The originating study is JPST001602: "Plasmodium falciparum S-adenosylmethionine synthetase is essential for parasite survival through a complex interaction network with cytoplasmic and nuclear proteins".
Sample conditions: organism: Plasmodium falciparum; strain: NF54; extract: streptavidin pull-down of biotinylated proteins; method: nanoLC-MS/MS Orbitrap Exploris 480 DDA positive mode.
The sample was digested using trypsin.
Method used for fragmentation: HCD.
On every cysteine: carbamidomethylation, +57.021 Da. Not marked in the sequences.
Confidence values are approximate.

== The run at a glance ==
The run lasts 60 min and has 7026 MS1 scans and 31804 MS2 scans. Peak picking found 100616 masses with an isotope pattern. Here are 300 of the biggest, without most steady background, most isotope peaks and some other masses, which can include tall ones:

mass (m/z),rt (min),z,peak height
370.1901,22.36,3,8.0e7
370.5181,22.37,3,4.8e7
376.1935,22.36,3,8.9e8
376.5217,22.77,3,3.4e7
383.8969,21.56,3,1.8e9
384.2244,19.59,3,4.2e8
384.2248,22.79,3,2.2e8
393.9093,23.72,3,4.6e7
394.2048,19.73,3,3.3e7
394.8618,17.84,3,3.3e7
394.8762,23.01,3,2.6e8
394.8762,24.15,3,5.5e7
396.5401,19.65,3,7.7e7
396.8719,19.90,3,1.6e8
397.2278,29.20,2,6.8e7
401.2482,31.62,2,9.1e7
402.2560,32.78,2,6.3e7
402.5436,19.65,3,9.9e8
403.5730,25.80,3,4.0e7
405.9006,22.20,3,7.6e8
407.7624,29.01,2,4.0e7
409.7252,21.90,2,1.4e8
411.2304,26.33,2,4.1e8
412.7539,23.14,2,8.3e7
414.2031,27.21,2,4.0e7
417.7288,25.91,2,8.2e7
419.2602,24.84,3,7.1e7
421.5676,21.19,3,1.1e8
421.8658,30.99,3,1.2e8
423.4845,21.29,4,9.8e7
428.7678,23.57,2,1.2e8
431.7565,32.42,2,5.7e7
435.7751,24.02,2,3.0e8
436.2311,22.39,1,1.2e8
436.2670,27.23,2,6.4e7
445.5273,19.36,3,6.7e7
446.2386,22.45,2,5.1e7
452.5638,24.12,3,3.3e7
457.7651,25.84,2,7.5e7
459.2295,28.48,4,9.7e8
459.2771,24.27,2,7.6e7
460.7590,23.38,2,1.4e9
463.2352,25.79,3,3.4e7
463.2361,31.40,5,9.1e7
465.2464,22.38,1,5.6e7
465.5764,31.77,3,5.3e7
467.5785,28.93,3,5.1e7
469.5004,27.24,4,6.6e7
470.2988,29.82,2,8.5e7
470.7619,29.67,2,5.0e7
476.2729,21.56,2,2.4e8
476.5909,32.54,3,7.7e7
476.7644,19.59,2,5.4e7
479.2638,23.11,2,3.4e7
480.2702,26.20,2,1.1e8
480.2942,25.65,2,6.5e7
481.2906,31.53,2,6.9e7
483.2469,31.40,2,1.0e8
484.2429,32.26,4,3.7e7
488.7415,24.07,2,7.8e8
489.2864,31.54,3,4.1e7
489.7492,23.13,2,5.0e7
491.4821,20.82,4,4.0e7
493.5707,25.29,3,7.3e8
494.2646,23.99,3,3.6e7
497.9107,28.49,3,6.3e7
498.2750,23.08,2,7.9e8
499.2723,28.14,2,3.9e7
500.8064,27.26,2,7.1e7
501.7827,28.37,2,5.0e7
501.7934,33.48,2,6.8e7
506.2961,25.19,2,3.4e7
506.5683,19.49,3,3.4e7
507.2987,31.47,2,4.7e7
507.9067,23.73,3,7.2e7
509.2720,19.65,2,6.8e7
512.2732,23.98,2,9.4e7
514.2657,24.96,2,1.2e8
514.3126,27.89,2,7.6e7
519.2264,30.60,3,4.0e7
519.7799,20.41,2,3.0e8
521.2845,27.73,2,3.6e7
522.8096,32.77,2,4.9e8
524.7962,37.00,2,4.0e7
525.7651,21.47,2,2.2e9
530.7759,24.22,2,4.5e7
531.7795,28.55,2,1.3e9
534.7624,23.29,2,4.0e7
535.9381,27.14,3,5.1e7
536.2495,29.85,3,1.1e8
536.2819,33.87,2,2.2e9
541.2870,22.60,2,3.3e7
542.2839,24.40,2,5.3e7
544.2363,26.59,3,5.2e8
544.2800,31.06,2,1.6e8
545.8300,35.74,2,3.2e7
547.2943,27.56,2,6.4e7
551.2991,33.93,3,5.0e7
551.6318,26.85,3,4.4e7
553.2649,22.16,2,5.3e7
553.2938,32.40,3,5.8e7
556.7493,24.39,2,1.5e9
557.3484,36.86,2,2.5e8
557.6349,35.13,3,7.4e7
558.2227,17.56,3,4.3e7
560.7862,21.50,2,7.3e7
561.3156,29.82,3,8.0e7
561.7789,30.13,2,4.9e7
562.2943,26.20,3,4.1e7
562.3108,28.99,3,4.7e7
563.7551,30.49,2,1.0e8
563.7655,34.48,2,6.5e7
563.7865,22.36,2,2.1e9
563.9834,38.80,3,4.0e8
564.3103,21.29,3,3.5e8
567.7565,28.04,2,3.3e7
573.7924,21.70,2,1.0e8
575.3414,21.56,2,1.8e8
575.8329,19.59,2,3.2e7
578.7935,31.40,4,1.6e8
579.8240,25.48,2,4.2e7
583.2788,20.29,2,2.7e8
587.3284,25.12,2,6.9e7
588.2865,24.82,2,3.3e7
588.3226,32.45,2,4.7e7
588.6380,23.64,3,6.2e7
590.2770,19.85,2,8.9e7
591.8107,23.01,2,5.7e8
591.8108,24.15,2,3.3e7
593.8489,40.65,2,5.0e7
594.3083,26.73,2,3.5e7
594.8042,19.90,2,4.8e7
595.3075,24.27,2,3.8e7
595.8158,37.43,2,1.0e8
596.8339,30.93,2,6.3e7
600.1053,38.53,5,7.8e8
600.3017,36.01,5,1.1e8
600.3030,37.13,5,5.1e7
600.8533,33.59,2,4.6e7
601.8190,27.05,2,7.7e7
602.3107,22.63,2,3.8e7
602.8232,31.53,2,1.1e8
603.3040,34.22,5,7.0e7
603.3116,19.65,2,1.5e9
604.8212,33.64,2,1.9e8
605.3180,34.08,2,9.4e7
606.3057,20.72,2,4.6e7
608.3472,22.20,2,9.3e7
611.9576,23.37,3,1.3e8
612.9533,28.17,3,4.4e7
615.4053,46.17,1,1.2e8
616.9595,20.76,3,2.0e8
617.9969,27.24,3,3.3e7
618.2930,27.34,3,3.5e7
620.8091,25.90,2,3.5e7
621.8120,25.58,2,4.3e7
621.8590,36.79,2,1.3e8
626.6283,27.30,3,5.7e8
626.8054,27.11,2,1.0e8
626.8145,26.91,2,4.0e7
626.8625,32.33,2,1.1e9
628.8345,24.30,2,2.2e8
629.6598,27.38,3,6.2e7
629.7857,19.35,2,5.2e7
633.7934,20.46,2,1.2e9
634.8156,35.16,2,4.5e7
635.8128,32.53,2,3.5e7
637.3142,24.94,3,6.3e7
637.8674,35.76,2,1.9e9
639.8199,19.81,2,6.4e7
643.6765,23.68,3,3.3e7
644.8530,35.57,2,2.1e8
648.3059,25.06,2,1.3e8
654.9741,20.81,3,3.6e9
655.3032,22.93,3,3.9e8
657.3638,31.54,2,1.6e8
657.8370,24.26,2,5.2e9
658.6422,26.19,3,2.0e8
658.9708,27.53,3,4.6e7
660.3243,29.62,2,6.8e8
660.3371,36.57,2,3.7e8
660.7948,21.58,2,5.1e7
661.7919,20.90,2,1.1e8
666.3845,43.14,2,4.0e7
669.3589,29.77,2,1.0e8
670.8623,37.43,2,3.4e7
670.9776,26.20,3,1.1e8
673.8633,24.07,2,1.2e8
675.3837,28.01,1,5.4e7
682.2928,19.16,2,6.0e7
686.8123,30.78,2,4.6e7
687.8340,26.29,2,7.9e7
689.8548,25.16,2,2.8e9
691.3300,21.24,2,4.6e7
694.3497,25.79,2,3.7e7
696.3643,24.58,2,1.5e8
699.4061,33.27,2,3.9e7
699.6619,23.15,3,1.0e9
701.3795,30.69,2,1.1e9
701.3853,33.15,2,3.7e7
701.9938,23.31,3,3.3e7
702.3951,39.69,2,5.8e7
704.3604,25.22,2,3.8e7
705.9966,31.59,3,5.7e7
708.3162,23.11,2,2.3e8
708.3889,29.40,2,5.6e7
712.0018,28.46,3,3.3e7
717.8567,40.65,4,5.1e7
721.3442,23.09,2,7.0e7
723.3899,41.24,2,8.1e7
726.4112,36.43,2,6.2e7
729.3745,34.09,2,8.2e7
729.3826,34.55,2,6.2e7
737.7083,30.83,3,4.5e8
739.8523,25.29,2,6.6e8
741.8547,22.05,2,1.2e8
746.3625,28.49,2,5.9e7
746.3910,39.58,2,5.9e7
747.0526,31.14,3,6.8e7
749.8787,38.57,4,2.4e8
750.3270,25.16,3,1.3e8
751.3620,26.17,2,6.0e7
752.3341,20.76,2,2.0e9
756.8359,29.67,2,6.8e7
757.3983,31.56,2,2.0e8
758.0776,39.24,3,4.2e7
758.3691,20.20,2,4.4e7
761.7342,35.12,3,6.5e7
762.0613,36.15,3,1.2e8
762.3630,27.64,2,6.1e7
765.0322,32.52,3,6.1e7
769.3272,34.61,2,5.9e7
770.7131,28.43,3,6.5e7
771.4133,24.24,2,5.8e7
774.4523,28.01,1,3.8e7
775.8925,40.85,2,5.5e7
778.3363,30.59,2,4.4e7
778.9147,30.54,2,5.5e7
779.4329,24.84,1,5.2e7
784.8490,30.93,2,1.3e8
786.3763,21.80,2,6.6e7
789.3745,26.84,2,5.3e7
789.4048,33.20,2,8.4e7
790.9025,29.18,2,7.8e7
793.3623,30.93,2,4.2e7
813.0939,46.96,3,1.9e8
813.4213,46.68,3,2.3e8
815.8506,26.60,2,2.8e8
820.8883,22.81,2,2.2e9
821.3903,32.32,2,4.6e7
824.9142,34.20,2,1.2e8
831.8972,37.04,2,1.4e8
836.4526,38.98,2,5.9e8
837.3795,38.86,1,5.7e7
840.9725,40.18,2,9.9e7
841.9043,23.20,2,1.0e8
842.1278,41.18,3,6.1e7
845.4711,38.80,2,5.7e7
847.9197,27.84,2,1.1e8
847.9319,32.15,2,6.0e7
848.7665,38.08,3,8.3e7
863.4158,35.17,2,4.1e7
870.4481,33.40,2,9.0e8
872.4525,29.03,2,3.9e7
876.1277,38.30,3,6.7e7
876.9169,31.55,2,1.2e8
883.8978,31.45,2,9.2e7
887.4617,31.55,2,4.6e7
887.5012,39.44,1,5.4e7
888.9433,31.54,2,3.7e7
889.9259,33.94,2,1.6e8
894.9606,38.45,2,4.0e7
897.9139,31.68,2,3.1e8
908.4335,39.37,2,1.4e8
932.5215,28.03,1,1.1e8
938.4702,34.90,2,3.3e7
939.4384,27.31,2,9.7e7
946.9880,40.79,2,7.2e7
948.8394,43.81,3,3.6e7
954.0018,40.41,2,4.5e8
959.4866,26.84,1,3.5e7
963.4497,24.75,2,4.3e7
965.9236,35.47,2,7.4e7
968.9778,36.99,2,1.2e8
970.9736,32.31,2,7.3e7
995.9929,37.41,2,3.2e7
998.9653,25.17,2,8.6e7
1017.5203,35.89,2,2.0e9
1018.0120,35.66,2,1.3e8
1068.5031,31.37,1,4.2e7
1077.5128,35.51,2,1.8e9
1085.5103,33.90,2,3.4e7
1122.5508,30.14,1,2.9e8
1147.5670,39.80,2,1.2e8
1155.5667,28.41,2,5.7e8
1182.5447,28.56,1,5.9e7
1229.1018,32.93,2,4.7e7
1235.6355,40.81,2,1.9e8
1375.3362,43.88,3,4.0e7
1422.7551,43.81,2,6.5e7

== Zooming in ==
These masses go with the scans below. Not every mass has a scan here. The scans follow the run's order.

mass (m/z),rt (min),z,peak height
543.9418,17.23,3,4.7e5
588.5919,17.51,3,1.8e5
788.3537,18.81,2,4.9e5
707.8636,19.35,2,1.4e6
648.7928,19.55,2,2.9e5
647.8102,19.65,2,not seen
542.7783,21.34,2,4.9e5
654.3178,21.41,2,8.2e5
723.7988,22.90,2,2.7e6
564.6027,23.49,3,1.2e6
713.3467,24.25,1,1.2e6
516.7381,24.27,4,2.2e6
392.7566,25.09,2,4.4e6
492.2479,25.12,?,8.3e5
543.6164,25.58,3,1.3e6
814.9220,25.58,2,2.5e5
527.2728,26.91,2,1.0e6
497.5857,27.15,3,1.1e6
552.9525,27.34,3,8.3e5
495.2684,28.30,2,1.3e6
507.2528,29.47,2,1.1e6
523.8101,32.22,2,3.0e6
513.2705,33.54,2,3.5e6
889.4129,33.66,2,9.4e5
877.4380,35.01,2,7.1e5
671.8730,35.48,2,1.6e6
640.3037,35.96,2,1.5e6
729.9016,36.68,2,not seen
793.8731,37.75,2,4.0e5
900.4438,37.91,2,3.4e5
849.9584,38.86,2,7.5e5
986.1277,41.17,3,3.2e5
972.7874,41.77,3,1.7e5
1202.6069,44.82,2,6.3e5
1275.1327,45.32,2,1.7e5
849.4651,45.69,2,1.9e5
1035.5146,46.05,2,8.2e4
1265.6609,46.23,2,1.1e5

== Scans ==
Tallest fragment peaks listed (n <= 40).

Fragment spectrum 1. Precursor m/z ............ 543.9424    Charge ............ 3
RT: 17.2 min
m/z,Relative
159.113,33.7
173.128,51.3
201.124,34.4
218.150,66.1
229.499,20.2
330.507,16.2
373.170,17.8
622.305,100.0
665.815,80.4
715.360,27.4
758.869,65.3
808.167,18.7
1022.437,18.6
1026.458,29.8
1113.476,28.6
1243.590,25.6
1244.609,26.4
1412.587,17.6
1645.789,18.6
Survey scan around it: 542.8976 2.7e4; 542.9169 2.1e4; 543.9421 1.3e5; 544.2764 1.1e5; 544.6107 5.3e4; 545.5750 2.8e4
Assigned peaks:
173.128 → a2
201.124 → b2
218.150 → y2
622.305 → y11^2
665.815 → y12^2
715.360 → y13^2
758.869 → y14^2
1243.590 → y11
Suggested sequence: ISVSPENSRPETDAK
Match confidence: 90%

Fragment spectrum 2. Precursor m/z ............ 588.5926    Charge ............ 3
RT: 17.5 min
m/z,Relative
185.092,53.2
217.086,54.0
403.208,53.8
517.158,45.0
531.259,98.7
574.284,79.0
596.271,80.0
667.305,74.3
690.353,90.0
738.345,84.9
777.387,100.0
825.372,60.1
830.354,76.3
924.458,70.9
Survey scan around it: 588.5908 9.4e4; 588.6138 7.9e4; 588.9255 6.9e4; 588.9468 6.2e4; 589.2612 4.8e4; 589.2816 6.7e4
Assigned peaks:
403.208 → y3
531.259 → y9^2
690.353 → y6
777.387 → y7
825.372 → y14^2
924.458 → y8
Suggested sequence: NSDEQEHFSSSLNNR
Match confidence: 90%

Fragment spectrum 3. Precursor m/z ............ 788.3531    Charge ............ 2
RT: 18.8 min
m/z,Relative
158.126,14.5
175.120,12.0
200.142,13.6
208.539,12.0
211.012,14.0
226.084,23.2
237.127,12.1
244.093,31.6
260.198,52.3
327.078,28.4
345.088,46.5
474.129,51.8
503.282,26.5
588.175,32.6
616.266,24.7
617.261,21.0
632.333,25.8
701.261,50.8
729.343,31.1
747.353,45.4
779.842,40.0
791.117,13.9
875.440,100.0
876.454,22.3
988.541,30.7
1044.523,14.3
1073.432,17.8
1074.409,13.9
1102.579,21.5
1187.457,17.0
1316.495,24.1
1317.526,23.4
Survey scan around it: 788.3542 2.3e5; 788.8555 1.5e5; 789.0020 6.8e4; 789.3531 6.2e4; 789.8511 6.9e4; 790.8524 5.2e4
Assigned peaks:
226.084 → int(EN-H2O)
244.093 → int(EN)
260.198 → y2
327.078 → b3-H2O
345.088 → b3
474.129 → b4
503.282 → y4
588.175 → b5
632.333 → y5
701.261 → b6
729.343 → y6-H2O
747.353 → y6
779.842 → precursor-NH3^2
875.440 → y7
988.541 → y8
1073.432 → b9
1102.579 → y9
1187.457 → b10
1316.495 → b11
Suggested sequence: CSN[-17.0265]ENIKDENEIK
Match confidence: 75%

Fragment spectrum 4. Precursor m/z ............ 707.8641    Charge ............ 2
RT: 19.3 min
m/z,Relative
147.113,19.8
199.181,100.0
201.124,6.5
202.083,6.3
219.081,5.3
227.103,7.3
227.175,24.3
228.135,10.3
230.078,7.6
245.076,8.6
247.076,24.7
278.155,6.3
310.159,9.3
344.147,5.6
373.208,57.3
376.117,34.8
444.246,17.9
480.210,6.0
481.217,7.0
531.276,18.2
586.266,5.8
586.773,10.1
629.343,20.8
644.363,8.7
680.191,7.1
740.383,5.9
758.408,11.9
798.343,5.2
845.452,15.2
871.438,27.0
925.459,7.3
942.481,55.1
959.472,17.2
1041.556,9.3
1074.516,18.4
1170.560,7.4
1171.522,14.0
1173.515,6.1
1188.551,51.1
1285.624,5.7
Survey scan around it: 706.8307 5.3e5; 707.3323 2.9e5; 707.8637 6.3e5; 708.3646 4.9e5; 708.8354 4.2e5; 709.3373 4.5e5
Assigned peaks:
147.113 → y1
199.181 → a2
201.124 → int(LS)
202.083 → int(NS)
227.103 → int(PE)
227.175 → b2
228.135 → int(IN)
230.078 → int(ND)
373.208 → y3
444.246 → y4
531.276 → y5
586.266 → y11-NH3^2
644.363 → y6
758.408 → y7
959.472 → y9
1074.516 → y10
1171.522 → y11-NH3
1188.551 → y11
Suggested sequence: IINDNSNLSAPEK
Match confidence: 99%

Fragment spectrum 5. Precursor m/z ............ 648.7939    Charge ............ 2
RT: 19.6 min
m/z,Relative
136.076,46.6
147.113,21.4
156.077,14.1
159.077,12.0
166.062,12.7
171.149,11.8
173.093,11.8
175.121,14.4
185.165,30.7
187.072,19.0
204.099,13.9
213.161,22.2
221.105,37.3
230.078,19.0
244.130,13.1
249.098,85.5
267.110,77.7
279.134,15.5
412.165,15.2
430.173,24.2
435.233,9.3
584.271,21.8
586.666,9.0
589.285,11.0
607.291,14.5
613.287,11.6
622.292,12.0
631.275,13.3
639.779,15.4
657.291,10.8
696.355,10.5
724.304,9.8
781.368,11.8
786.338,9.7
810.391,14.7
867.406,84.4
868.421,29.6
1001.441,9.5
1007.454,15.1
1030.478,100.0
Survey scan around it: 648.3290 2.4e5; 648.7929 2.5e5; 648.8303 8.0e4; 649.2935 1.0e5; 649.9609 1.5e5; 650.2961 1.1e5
Assigned peaks:
136.076 → imm(Y)
249.098 → b2-H2O
267.110 → b2
279.134 → y2
412.165 → b3-H2O
430.173 → b3
435.233 → y3
584.271 → y9^2
639.779 → precursor-H2O^2
696.355 → y5
810.391 → y6
867.406 → y7
1030.478 → y8
Suggested sequence: EHYGNFNRPY
Match confidence: 99%

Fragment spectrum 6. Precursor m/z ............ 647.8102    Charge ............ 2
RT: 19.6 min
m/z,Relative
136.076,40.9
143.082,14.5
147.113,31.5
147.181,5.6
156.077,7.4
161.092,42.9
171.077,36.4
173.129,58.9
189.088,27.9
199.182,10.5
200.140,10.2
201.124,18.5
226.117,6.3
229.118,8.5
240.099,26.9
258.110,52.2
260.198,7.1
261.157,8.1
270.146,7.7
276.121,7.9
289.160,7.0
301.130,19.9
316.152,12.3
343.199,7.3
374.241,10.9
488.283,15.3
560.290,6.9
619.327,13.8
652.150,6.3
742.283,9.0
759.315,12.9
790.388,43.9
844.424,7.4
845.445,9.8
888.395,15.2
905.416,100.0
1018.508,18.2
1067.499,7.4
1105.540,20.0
Assigned peaks:
147.113 → y1
161.092 → a2
171.077 → b2-H2O
173.129 → int(SI-CO)
189.088 → b2
201.124 → int(SI)
229.118 → int(ID)
258.110 → b3-H2O
260.198 → y2
276.121 → b3
316.152 → int(SID)
374.241 → y3
488.283 → y4
619.327 → y5
790.388 → y7
888.395 → y8-NH3
905.416 → y8
1018.508 → y9
1105.540 → y10
Suggested sequence: TSSIDGNMNNIK as its M+1 isotope
Match confidence: 99%

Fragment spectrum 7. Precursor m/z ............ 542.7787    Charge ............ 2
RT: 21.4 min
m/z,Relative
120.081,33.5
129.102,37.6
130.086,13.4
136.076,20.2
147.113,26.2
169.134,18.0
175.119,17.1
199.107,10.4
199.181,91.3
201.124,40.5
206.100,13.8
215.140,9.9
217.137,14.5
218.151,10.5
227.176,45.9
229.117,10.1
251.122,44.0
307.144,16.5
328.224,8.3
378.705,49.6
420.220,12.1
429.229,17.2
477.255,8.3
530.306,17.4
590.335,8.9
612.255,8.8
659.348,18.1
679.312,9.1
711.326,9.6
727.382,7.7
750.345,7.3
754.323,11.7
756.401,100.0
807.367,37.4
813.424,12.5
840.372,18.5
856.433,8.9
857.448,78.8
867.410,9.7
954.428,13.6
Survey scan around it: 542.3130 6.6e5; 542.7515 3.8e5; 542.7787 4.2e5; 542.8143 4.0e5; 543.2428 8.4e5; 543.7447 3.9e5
Assigned peaks:
129.102 → y1-H2O
130.086 → y1-NH3
147.113 → y1
201.124 → a2
218.151 → y2
229.117 → b2
590.335 → y5
727.382 → y6
754.323 → b6
856.433 → y7
867.410 → b7
Suggested sequence: DIEHMQIAK
Match confidence: 99%
Likely also present: LITPEQVQR, 2+, precursor 542.31. Ions: y1 175.119, b2 227.176, b3 328.224, y4 530.306, y5 659.348, y6 756.401, y7 857.448

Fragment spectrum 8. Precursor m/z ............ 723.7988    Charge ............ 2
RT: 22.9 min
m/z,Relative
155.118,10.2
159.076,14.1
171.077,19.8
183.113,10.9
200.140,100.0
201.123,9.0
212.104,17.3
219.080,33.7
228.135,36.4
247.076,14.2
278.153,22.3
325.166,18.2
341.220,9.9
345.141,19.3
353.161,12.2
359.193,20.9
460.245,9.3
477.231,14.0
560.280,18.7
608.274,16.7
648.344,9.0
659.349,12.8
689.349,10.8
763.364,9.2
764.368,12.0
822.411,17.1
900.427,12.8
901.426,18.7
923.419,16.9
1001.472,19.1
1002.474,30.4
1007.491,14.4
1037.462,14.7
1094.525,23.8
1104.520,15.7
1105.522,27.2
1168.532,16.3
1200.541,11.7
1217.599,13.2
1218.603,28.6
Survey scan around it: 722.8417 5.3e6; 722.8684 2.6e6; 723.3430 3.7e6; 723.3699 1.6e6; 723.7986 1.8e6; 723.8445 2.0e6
Assigned peaks:
219.080 → a2
247.076 → b2
477.231 → y4
608.274 → y5
923.419 → y8
1037.462 → y9
Suggested sequence: DMYNSDIMSNEK
Match confidence: 90%
Likely also present: NILSNDVTQTPDK, 2+, precursor 722.87. Ions: b2 228.135, b3 341.220, y3 359.193, y4 460.245, y6 689.349, y10 1104.520

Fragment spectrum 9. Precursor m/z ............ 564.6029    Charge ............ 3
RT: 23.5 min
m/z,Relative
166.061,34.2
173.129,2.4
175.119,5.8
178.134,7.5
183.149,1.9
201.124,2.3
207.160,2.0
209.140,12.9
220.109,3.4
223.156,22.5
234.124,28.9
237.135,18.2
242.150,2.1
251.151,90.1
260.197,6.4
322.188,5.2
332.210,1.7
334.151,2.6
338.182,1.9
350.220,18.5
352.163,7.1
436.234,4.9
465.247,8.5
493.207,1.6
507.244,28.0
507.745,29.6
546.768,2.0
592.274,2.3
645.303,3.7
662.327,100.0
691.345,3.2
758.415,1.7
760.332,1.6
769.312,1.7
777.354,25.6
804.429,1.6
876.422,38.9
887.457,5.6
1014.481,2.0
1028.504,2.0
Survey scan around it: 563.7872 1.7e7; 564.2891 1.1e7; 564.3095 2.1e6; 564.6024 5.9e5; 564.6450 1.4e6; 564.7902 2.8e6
Assigned peaks:
493.207 → y4
592.274 → y5
691.345 → y6
804.429 → y7
Suggested sequence: SFHCTGTPIVVCADK
Match confidence: 80%

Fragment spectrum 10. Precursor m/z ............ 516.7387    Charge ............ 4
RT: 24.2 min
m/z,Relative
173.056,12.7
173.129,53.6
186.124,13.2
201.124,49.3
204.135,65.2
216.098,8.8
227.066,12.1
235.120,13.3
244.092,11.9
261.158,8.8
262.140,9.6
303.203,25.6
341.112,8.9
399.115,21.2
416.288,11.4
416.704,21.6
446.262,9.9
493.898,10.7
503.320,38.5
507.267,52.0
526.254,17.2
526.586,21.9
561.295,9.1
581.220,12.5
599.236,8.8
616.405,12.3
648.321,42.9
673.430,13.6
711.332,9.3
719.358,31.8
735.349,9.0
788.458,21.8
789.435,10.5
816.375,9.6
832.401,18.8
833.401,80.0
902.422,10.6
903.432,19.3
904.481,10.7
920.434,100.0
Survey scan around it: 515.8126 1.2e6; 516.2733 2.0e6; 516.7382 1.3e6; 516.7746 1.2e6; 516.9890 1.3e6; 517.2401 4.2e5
Assigned peaks:
173.056 → b2
261.158 → y2
416.704 → y8^2
493.898 → y13^3
526.254 → y14^3
526.586 → y14^3+i
648.321 → y6
735.349 → y7
832.401 → y8
Suggested sequence: N[+0.9840]GSIDPHEIMHPSGCGINK
Match confidence: 85%

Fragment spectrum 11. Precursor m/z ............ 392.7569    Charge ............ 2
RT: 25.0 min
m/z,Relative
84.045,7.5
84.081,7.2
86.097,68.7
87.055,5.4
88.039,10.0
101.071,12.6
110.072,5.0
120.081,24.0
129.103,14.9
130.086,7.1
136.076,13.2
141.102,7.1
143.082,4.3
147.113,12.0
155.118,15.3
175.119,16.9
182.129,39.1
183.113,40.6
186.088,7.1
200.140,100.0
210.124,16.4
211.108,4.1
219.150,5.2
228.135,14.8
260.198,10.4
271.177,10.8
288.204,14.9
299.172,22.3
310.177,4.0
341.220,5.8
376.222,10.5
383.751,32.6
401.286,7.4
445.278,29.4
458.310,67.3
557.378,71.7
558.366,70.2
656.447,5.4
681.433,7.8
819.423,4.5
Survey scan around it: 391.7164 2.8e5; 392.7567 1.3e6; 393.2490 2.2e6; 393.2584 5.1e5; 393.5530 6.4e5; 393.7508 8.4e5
Assigned peaks:
84.045 → imm(Q-NH3)
86.097 → imm(L/I)
101.071 → a1
175.119 → y1
200.140 → a2
210.124 → b2-H2O
211.108 → b2-NH3
228.135 → b2
271.177 → y2-NH3
288.204 → y2
310.177 → b3-NH3
383.751 → precursor-H2O^2
401.286 → y3
458.310 → y4
557.378 → y5
656.447 → y6
Suggested sequence: QVVGILR
Match confidence: 99%

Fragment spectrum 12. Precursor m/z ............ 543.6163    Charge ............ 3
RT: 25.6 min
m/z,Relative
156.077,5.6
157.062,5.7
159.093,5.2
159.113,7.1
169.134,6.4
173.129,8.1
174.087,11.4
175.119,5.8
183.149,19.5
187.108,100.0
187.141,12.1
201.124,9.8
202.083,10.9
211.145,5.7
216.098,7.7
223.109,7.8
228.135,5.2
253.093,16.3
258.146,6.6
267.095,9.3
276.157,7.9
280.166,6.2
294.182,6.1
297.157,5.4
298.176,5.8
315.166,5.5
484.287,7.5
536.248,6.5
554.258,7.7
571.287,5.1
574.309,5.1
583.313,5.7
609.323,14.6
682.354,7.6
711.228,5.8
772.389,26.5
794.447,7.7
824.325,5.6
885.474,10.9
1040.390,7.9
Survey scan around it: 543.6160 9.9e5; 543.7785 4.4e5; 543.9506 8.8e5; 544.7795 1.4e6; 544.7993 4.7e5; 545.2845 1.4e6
Assigned peaks:
187.108 → y2
253.093 → b2
280.166 → int(PIS-H2O)
298.176 → int(PIS)
536.248 → b5-H2O
554.258 → b5
574.309 → b11-H2O^2
583.313 → b11^2
682.354 → b6
Suggested sequence: HDTSLKPISVSYNPA
Match confidence: 90%

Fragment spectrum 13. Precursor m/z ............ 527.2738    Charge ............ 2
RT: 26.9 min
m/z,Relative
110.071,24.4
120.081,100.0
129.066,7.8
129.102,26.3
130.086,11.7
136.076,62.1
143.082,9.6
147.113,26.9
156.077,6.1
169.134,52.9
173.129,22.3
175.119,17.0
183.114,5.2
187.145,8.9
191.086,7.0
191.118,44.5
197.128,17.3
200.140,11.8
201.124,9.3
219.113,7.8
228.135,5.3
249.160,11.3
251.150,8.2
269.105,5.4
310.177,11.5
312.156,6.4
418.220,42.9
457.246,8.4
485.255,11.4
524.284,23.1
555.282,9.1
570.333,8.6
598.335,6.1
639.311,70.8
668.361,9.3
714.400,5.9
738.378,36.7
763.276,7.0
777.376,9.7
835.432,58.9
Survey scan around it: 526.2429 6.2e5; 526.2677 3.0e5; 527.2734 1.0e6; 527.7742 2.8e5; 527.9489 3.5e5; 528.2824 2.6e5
Assigned peaks:
120.081 → imm(F)
136.076 → imm(Y)
169.134 → int(PV-CO)
175.119 → y1
191.118 → a2
197.128 → int(PV)
219.113 → b2
312.156 → int(PVD)
418.220 → y7^2
524.284 → y4
639.311 → y5
738.378 → y6
835.432 → y7
Suggested sequence: AFPVDSYVR
Match confidence: 99%
Likely also present: HIYAISSAALSASYK, 3+, precursor 527.95. Ions: y1 147.113, b2 251.150, y2 310.177, b4 485.255, y5 555.282, b5 598.335, y6 668.361

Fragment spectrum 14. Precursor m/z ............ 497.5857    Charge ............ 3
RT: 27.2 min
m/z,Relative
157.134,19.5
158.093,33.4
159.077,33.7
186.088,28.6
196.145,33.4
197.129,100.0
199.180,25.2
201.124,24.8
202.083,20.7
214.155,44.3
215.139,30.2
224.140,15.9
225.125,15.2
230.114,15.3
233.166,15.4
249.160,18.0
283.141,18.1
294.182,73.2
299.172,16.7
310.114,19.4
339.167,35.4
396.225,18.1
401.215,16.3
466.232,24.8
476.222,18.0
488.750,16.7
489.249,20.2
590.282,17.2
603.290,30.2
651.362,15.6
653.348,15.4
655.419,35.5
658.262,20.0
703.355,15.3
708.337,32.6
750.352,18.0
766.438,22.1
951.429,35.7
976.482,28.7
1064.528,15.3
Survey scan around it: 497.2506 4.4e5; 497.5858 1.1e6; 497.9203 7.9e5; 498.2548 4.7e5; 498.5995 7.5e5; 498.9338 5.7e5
Assigned peaks:
214.155 → a2
224.140 → b2-H2O
225.125 → b2-NH3
294.182 → y2
299.172 → int(INA)
310.114 → int(HGD)
339.167 → b3-NH3
466.232 → y4
476.222 → y8^2
590.282 → b11-H2O^2
603.290 → y5
750.352 → y6
951.429 → y8
1064.528 → y9
Suggested sequence: QINALSNFHGDFK
Match confidence: 99%

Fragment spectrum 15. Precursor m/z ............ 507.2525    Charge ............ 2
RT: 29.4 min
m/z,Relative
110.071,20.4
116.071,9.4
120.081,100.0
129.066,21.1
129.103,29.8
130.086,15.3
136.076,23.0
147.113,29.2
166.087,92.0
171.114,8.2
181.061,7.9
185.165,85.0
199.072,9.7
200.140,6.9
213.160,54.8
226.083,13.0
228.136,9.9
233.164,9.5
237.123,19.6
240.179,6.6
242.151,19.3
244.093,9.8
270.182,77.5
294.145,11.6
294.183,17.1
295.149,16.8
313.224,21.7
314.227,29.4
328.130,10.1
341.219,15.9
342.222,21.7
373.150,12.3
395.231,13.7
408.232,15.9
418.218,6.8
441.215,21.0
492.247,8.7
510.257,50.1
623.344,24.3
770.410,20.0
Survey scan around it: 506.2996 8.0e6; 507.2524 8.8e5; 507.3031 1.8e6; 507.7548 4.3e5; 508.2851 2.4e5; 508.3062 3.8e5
Assigned peaks:
120.081 → imm(F)
129.103 → y1-H2O
130.086 → y1-NH3
147.113 → y1
226.083 → b2-H2O
244.093 → b2
294.183 → y2
373.150 → b3-H2O
395.231 → y3
492.247 → y4-H2O
510.257 → y4
623.344 → y5
770.410 → y6
Suggested sequence: ENFIDTFK
Match confidence: 99%

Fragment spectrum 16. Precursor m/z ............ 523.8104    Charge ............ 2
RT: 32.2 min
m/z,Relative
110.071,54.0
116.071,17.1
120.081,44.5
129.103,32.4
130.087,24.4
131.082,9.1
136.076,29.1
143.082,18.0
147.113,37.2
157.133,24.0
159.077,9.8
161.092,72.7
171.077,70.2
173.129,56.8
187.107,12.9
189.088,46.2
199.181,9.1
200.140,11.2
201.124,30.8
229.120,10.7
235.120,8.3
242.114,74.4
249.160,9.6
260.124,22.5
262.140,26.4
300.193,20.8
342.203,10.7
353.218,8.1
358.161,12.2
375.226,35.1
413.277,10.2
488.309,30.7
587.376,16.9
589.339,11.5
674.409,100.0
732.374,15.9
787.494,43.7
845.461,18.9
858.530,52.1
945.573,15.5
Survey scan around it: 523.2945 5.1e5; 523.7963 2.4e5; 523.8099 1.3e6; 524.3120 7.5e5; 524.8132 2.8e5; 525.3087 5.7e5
Assigned peaks:
129.103 → y1-H2O
130.087 → y1-NH3
131.082 → int(SA-CO)
147.113 → y1
159.077 → int(SA)
161.092 → a2
171.077 → b2-H2O
173.129 → int(IS-CO)
187.107 → int(SV)
189.088 → b2
201.124 → int(IS)
229.120 → int(LD)
242.114 → b3-H2O
260.124 → b3
262.140 → y2
300.193 → int(ISV)
342.203 → int(LLD)
375.226 → y3
413.277 → int(ISVL)
488.309 → y4
587.376 → y5
674.409 → y6
787.494 → y7
858.530 → y8
Suggested sequence: TSAISVLLDK
Match confidence: 99%

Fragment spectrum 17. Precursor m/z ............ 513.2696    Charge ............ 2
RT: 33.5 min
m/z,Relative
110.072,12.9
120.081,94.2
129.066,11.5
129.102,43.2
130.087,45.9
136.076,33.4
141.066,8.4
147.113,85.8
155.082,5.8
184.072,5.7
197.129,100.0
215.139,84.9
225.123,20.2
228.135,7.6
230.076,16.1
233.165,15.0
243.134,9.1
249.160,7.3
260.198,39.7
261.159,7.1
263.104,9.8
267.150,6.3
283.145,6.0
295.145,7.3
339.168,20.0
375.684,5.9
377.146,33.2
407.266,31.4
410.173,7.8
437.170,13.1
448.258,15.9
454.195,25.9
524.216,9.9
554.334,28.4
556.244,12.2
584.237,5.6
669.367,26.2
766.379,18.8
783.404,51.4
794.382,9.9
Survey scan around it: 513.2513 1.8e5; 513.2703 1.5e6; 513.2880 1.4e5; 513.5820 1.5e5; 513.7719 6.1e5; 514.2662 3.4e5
Assigned peaks:
120.081 → imm(F)
129.102 → y1-H2O
130.087 → y1-NH3
147.113 → y1
215.139 → a2
225.123 → b2-H2O
228.135 → int(LN)
230.076 → int(ND)
233.165 → int(FL-CO)
243.134 → b2
260.198 → y2
261.159 → int(FL)
263.104 → int(DF)
267.150 → int(FF-CO)
295.145 → int(FF)
339.168 → b3-H2O
377.146 → int(NDF)
407.266 → y3
410.173 → int(DFF)
454.195 → b4-H2O
524.216 → int(NDFF)
554.334 → y4
669.367 → y5
766.379 → y6-NH3
783.404 → y6
Suggested sequence: ELNDFFLK
Match confidence: 99%

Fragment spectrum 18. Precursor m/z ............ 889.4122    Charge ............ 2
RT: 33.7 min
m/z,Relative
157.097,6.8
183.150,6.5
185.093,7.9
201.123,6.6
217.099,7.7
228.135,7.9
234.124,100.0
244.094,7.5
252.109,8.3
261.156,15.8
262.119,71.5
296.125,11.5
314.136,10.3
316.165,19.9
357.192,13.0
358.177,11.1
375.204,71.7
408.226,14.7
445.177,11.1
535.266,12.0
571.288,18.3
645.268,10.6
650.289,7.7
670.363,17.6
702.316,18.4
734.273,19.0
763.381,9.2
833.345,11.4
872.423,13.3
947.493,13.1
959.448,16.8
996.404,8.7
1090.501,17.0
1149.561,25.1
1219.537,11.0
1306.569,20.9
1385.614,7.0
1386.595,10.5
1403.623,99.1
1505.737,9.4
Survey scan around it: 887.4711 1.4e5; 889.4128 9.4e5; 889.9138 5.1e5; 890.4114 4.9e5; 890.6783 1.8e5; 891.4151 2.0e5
Assigned peaks:
157.097 → int(PS-CO)
185.093 → int(PS)
234.124 → a2
261.156 → y2
262.119 → b2
296.125 → int(PSE-H2O)
314.136 → int(PSE)
357.192 → b3-H2O
358.177 → b3-NH3
375.204 → b3
408.226 → y3
445.177 → int(PSEM)
571.288 → y4
645.268 → y11-NH3^2
670.363 → y5
702.316 → y12^2
872.423 → y7
959.448 → y8
1090.501 → y9
1219.537 → y10
1306.569 → y11
1385.614 → y12-H2O
1386.595 → y12-NH3
1403.623 → y12
Suggested sequence: NFLPSEMSSDVYFNK
Match confidence: 99%
Likely also present: ICDQISDAILDSCLR, 2+, precursor 889.92. Ions: y4 535.266, y6 763.381, y10 1149.561, y13 1505.737

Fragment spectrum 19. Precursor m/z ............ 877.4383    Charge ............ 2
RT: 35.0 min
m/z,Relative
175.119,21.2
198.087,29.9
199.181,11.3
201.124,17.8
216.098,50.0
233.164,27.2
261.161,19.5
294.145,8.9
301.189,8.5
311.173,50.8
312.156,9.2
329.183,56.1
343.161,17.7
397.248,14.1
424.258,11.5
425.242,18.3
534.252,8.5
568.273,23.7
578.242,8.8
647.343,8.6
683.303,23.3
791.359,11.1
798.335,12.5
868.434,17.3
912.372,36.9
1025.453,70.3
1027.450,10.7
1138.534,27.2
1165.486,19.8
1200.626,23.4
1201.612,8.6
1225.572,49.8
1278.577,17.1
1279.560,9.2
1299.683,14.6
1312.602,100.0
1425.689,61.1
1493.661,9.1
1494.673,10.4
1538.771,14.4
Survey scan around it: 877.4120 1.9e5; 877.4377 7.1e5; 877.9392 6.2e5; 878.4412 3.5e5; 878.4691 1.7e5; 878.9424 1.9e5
Assigned peaks:
175.119 → y1
198.087 → b2-H2O
201.124 → int(SI)
216.098 → b2
301.189 → a3
311.173 → b3-H2O
312.156 → b3-NH3
329.183 → b3
343.161 → int(IND)
424.258 → b4-H2O
425.242 → b4-NH3
568.273 → y4
683.303 → y5
798.335 → y6
868.434 → precursor-H2O^2
912.372 → y7
1025.453 → y8
1138.534 → y9
1225.572 → y10
1312.602 → y11
1425.689 → y12
1538.771 → y13
Suggested sequence: QSIISSIINDDETYR
Match confidence: 99%

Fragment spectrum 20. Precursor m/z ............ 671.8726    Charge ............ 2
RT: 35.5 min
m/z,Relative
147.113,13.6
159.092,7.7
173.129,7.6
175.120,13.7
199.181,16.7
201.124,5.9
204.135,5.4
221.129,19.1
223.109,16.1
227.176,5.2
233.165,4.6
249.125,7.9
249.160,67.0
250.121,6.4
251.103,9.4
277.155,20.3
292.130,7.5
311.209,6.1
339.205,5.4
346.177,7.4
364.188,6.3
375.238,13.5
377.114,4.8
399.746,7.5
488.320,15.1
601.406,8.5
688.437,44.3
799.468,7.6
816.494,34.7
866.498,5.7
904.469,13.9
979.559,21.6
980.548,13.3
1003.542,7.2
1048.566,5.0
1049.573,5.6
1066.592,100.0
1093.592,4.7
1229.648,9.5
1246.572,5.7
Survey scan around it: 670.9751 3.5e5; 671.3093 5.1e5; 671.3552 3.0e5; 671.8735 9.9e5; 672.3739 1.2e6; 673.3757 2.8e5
Assigned peaks:
173.129 → int(SI-CO)
175.120 → y1
199.181 → int(IL-CO)
201.124 → int(SI)
223.109 → int(YS-CO)
227.176 → int(IL)
249.160 → a2
251.103 → int(YS)
277.155 → b2
292.130 → int(YQ)
346.177 → b3-H2O
364.188 → b3
375.238 → y3
399.746 → y7-H2O^2
488.320 → y4
601.406 → y5
688.437 → y6
799.468 → y7-NH3
816.494 → y7
979.559 → y8
1049.573 → y9-NH3
1066.592 → y9
1229.648 → y10
Suggested sequence: LYSYQSILSLR
Match confidence: 99%

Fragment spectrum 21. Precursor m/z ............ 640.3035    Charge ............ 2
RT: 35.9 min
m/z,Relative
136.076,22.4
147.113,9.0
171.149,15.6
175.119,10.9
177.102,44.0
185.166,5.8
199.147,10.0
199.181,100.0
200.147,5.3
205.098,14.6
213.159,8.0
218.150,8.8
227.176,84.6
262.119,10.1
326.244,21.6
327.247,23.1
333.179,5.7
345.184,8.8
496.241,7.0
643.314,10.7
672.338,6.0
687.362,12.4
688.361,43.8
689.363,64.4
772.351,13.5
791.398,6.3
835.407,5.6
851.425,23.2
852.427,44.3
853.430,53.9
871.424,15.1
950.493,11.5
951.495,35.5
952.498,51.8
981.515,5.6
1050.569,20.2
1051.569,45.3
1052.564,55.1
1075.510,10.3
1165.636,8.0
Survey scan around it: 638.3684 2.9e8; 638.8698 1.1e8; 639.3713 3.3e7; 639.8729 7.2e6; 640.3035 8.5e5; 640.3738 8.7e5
Assigned peaks:
136.076 → imm(Y)
147.113 → y1
177.102 → a2
205.098 → b2
218.150 → y2
262.119 → b3
333.179 → y3
496.241 → y4
643.314 → y5
772.351 → y6
871.424 → y7
1075.510 → y9
Suggested sequence: GFGFVEFYDAK
Match confidence: 99%

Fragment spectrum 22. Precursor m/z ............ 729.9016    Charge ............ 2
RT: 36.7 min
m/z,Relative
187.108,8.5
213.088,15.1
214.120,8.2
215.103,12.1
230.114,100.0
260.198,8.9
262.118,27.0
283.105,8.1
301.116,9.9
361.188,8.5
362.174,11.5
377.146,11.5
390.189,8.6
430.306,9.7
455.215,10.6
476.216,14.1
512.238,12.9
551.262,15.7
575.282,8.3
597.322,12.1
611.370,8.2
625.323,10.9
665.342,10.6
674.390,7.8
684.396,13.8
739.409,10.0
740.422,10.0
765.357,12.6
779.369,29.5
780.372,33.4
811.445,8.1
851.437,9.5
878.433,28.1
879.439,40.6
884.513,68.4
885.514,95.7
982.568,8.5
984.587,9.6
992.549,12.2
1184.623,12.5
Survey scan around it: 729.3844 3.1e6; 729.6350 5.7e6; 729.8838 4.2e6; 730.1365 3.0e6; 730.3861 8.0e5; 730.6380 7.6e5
Assigned peaks: -
Suggested sequence: no reliable match

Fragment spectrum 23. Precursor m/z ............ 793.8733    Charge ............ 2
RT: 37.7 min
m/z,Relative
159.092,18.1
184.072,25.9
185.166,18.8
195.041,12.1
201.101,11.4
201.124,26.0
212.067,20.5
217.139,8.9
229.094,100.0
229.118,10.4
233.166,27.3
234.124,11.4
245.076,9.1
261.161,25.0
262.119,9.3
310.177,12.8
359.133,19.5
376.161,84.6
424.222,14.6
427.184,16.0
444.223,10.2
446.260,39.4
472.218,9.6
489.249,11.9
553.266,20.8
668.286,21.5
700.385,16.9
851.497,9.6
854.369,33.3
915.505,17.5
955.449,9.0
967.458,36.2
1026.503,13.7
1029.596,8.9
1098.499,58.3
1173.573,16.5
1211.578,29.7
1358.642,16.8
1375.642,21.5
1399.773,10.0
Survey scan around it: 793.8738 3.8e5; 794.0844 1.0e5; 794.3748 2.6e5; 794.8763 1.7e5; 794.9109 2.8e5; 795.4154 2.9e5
Assigned peaks:
159.092 → imm(W)
201.101 → a2
212.067 → b2-NH3
229.094 → b2
233.166 → int(FI-CO)
234.124 → int(NF-CO)
245.076 → int(DE)
261.161 → int(FI)
262.119 → int(NF)
310.177 → y2
359.133 → b3-NH3
376.161 → b3
424.222 → y3
472.218 → b4-NH3
489.249 → b4
553.266 → y4
668.286 → y5
854.369 → y6
967.458 → y7
1098.499 → y8
1211.578 → y9
1358.642 → y10
Suggested sequence: NNFIMLWDENYK
Match confidence: 99%

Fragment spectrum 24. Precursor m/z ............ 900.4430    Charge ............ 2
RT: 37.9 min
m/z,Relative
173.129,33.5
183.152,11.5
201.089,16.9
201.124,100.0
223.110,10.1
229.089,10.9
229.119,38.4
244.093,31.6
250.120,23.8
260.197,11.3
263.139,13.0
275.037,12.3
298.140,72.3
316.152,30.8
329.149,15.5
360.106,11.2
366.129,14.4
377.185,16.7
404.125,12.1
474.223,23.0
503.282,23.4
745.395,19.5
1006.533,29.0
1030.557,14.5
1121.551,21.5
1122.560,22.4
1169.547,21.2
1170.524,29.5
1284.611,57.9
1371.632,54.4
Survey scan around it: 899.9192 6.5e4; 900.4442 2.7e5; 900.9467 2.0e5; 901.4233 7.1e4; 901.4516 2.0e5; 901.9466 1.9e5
Assigned peaks:
201.124 → a2
229.119 → b2
244.093 → int(NE)
260.197 → y2
298.140 → b3-H2O
316.152 → b3
366.129 → int(SYD)
503.282 → y4
1006.533 → y8
1121.551 → y9
1122.560 → y9+i
1284.611 → y10
1371.632 → y11
Suggested sequence: DLSLSYDFNELNEIK
Match confidence: 99%

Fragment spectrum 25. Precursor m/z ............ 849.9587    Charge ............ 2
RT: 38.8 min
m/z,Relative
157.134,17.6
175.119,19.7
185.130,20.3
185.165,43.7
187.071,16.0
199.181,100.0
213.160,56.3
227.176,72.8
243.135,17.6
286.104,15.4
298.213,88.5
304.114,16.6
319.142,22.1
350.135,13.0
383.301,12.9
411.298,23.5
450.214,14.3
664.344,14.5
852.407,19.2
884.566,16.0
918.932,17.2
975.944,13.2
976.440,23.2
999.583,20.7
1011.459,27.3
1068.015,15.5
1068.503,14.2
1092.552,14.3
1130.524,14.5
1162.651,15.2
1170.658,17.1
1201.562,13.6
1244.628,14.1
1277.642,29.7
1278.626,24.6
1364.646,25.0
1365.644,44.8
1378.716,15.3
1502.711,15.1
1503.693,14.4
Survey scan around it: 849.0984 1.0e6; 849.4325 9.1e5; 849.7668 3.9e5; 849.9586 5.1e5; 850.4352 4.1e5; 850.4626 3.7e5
Assigned peaks:
185.165 → a2
213.160 → b2
1244.628 → y11
Suggested sequence: VLLENSGLDIHQTLF
Match confidence: 60%

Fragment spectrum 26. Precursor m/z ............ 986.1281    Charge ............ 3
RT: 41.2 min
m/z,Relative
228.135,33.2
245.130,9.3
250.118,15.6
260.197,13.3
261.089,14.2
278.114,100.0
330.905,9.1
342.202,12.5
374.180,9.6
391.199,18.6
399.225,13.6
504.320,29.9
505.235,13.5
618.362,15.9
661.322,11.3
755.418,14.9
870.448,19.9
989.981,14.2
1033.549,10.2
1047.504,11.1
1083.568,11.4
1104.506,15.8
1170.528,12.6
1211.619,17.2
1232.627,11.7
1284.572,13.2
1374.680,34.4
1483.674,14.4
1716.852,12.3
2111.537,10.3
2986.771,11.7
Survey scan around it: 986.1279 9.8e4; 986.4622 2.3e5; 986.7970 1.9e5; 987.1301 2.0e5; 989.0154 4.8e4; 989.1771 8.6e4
Assigned peaks:
228.135 → int(NI)
245.130 → int(LM)
250.118 → a2
260.197 → y2
261.089 → b2-NH3
278.114 → b2
391.199 → b3
504.320 → y4
505.235 → b4
618.362 → y5
755.418 → y6
870.448 → y7
1083.568 → y9
1104.506 → y18^2
1211.619 → y10
1374.680 → y11
1716.852 → y14
Suggested sequence: YNINLMDDFNNDIYQNVDHNPFLK
Match confidence: 99%

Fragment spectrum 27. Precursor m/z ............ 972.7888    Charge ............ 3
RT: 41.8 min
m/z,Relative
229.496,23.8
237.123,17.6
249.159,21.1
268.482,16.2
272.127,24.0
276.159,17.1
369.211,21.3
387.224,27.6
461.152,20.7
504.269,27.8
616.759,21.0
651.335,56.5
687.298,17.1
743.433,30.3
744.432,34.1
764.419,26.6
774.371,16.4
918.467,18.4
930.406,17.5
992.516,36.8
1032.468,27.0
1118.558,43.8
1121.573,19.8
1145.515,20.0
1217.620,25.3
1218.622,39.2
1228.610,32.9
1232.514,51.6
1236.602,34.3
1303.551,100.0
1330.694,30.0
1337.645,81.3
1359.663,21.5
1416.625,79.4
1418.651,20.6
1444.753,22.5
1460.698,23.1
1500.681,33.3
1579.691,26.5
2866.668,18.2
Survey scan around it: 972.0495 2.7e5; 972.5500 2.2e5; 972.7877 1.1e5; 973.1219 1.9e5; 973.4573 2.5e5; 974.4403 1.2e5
Assigned peaks:
272.127 → b3
276.159 → y2
461.152 → int(TDED)
504.269 → y4
616.759 → b11^2
651.335 → y5
764.419 → y6
992.516 → y8
1121.573 → y9
1232.514 → b11
1236.602 → y10
1303.551 → b12
1337.645 → y11
1416.625 → b13
1500.681 → y12
1579.691 → b14
Suggested sequence: DGVYLDHETSDALYTDEDLLFDLEK
Match confidence: 99%

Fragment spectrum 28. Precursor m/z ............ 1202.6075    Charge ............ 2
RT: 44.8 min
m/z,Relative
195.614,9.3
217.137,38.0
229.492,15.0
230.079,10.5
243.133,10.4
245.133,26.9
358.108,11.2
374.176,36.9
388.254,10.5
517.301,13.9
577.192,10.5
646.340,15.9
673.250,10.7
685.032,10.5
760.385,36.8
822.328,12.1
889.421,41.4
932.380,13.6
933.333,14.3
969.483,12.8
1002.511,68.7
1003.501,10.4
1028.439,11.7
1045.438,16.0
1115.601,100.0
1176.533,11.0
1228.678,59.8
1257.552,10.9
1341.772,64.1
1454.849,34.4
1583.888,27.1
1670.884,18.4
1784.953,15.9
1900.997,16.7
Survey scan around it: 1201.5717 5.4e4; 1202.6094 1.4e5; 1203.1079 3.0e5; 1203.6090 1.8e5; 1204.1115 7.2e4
Assigned peaks:
217.137 → a2
230.079 → int(DN)
243.133 → int(LE)
245.133 → b2
374.176 → b3
388.254 → y3
517.301 → y4
646.340 → y5
760.385 → y6
889.421 → y7
933.333 → b8-NH3
1002.511 → y8
1045.438 → b9-H2O
1115.601 → y9
1176.533 → b10
1228.678 → y10
1341.772 → y11
1454.849 → y12
1583.888 → y13
1784.953 → y15
Suggested sequence: MLEMDNSELLILLENEEQLK
Match confidence: 99%

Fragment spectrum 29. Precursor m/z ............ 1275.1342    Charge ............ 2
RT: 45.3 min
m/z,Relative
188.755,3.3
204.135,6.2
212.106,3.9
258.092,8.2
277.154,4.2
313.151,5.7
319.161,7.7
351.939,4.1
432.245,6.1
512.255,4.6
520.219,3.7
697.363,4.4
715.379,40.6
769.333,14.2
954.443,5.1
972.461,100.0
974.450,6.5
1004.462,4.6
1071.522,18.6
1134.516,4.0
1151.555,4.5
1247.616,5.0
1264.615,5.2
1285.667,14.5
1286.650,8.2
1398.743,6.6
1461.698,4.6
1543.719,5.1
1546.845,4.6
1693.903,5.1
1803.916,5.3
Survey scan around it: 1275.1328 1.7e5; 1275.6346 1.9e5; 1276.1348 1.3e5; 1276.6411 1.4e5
Assigned peaks:
204.135 → y2
212.106 → int(PN)
258.092 → int(PC)
313.151 → int(PNT)
319.161 → y3
432.245 → y4
512.255 → int(PWLD)
697.363 → y6-H2O
715.379 → y6
769.333 → int(PCPWLD)
954.443 → y8-H2O
972.461 → y8
1004.462 → b10
1071.522 → y9
1264.615 → b12
1285.667 → y11
1398.743 → y12
1461.698 → b14-NH3
1803.916 → y15-NH3
Suggested sequence: AGPNTNSSQFFITLVPCPWLDGK
Match confidence: 90%

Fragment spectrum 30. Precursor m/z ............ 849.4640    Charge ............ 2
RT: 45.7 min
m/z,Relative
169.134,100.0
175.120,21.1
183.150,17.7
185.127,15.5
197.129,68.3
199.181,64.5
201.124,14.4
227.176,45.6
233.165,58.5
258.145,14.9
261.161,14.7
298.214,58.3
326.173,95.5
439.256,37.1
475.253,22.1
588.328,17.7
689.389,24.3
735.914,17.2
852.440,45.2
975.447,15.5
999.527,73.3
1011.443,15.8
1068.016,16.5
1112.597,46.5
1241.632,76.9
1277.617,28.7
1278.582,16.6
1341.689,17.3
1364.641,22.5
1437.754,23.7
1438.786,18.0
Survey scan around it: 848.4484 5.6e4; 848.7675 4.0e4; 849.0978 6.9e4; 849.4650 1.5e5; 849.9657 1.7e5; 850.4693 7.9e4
Assigned peaks:
233.165 → a2
258.145 → y2-H2O
261.161 → b2
439.256 → int(PVEI)
475.253 → y4
588.328 → y5
689.389 → y6
852.440 → y7
999.527 → y8
1112.597 → y9
1241.632 → y10
1437.754 → y12
Suggested sequence: LFPVEIFYTLQAEK
Match confidence: 99%

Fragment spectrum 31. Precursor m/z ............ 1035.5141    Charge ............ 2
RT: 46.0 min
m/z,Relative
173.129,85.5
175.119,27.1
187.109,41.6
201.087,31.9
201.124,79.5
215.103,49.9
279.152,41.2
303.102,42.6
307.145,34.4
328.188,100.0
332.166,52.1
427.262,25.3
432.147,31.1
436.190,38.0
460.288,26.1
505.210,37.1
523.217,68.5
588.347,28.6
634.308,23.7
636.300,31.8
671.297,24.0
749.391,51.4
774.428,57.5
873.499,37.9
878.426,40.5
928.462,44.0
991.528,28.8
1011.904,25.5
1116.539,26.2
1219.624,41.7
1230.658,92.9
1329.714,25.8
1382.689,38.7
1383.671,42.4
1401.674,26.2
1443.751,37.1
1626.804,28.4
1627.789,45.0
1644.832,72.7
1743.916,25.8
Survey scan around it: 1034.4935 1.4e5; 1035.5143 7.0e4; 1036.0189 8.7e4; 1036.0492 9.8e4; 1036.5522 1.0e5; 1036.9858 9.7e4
Assigned peaks:
173.129 → a2
201.124 → b2
332.166 → b3
436.190 → y3
505.210 → y4-H2O
523.217 → y4
636.300 → y5
671.297 → b6-NH3
749.391 → y6
878.426 → y7
991.528 → y8
1219.624 → y10
1382.689 → y11
Suggested sequence: SIMLNEYDLLEILSCEK
Match confidence: 99%
Likely also present: DVIVSNNVEDIVWQAITR, 2+, precursor 1036.05. Ions: y1 175.119, b2 215.103, b3 328.188, y4 460.288, y5 588.347, y6 774.428, y7 873.499, y10 1230.658, y11 1329.714, y14 1644.832, y15 1743.916

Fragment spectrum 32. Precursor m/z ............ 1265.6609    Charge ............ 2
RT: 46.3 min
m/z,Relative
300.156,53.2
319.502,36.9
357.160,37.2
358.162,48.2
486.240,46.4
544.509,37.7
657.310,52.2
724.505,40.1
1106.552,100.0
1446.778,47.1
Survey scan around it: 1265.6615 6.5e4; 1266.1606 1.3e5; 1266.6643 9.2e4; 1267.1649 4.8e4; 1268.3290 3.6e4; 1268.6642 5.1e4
Assigned peaks:
300.156 → b3
358.162 → int(IDE)
657.310 → b6
1106.552 → y9
1446.778 → y12
Suggested sequence: IADIDELNSLNLININDFINEK
Match confidence: 60%

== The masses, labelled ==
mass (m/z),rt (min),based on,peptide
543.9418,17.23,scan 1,ISVSPENSRPETDAK
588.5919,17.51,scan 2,NSDEQEHFSSSLNNR
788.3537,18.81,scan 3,CSN[-17.0265]ENIKDENEIK (uncertain)
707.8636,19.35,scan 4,IINDNSNLSAPEK
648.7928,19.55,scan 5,EHYGNFNRPY
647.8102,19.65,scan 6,TSSIDGNMNNIK as its M+1 isotope
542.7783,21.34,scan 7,DIEHMQIAK
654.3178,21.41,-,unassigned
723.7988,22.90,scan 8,DMYNSDIMSNEK
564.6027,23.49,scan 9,SFHCTGTPIVVCADK (uncertain)
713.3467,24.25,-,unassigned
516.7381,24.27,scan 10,N[+0.9840]GSIDPHEIMHPSGCGINK
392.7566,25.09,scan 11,QVVGILR
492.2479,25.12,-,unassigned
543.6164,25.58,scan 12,HDTSLKPISVSYNPA
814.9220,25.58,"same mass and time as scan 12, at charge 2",HDTSLKPISVSYNPA
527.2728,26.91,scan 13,AFPVDSYVR
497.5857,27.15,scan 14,QINALSNFHGDFK
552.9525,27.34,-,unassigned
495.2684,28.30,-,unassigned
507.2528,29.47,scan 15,ENFIDTFK
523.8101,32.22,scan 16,TSAISVLLDK
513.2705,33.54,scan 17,ELNDFFLK
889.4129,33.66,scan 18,NFLPSEMSSDVYFNK
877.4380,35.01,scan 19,QSIISSIINDDETYR
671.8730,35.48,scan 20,LYSYQSILSLR
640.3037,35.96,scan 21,GFGFVEFYDAK
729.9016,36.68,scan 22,unassigned
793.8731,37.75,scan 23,NNFIMLWDENYK
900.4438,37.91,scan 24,DLSLSYDFNELNEIK
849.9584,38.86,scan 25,VLLENSGLDIHQTLF (uncertain)
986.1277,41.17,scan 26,YNINLMDDFNNDIYQNVDHNPFLK
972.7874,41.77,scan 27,DGVYLDHETSDALYTDEDLLFDLEK
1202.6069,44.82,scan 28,MLEMDNSELLILLENEEQLK
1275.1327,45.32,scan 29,AGPNTNSSQFFITLVPCPWLDGK
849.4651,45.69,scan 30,LFPVEIFYTLQAEK
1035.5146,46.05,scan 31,SIMLNEYDLLEILSCEK
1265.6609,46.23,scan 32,IADIDELNSLNLININDFINEK (uncertain)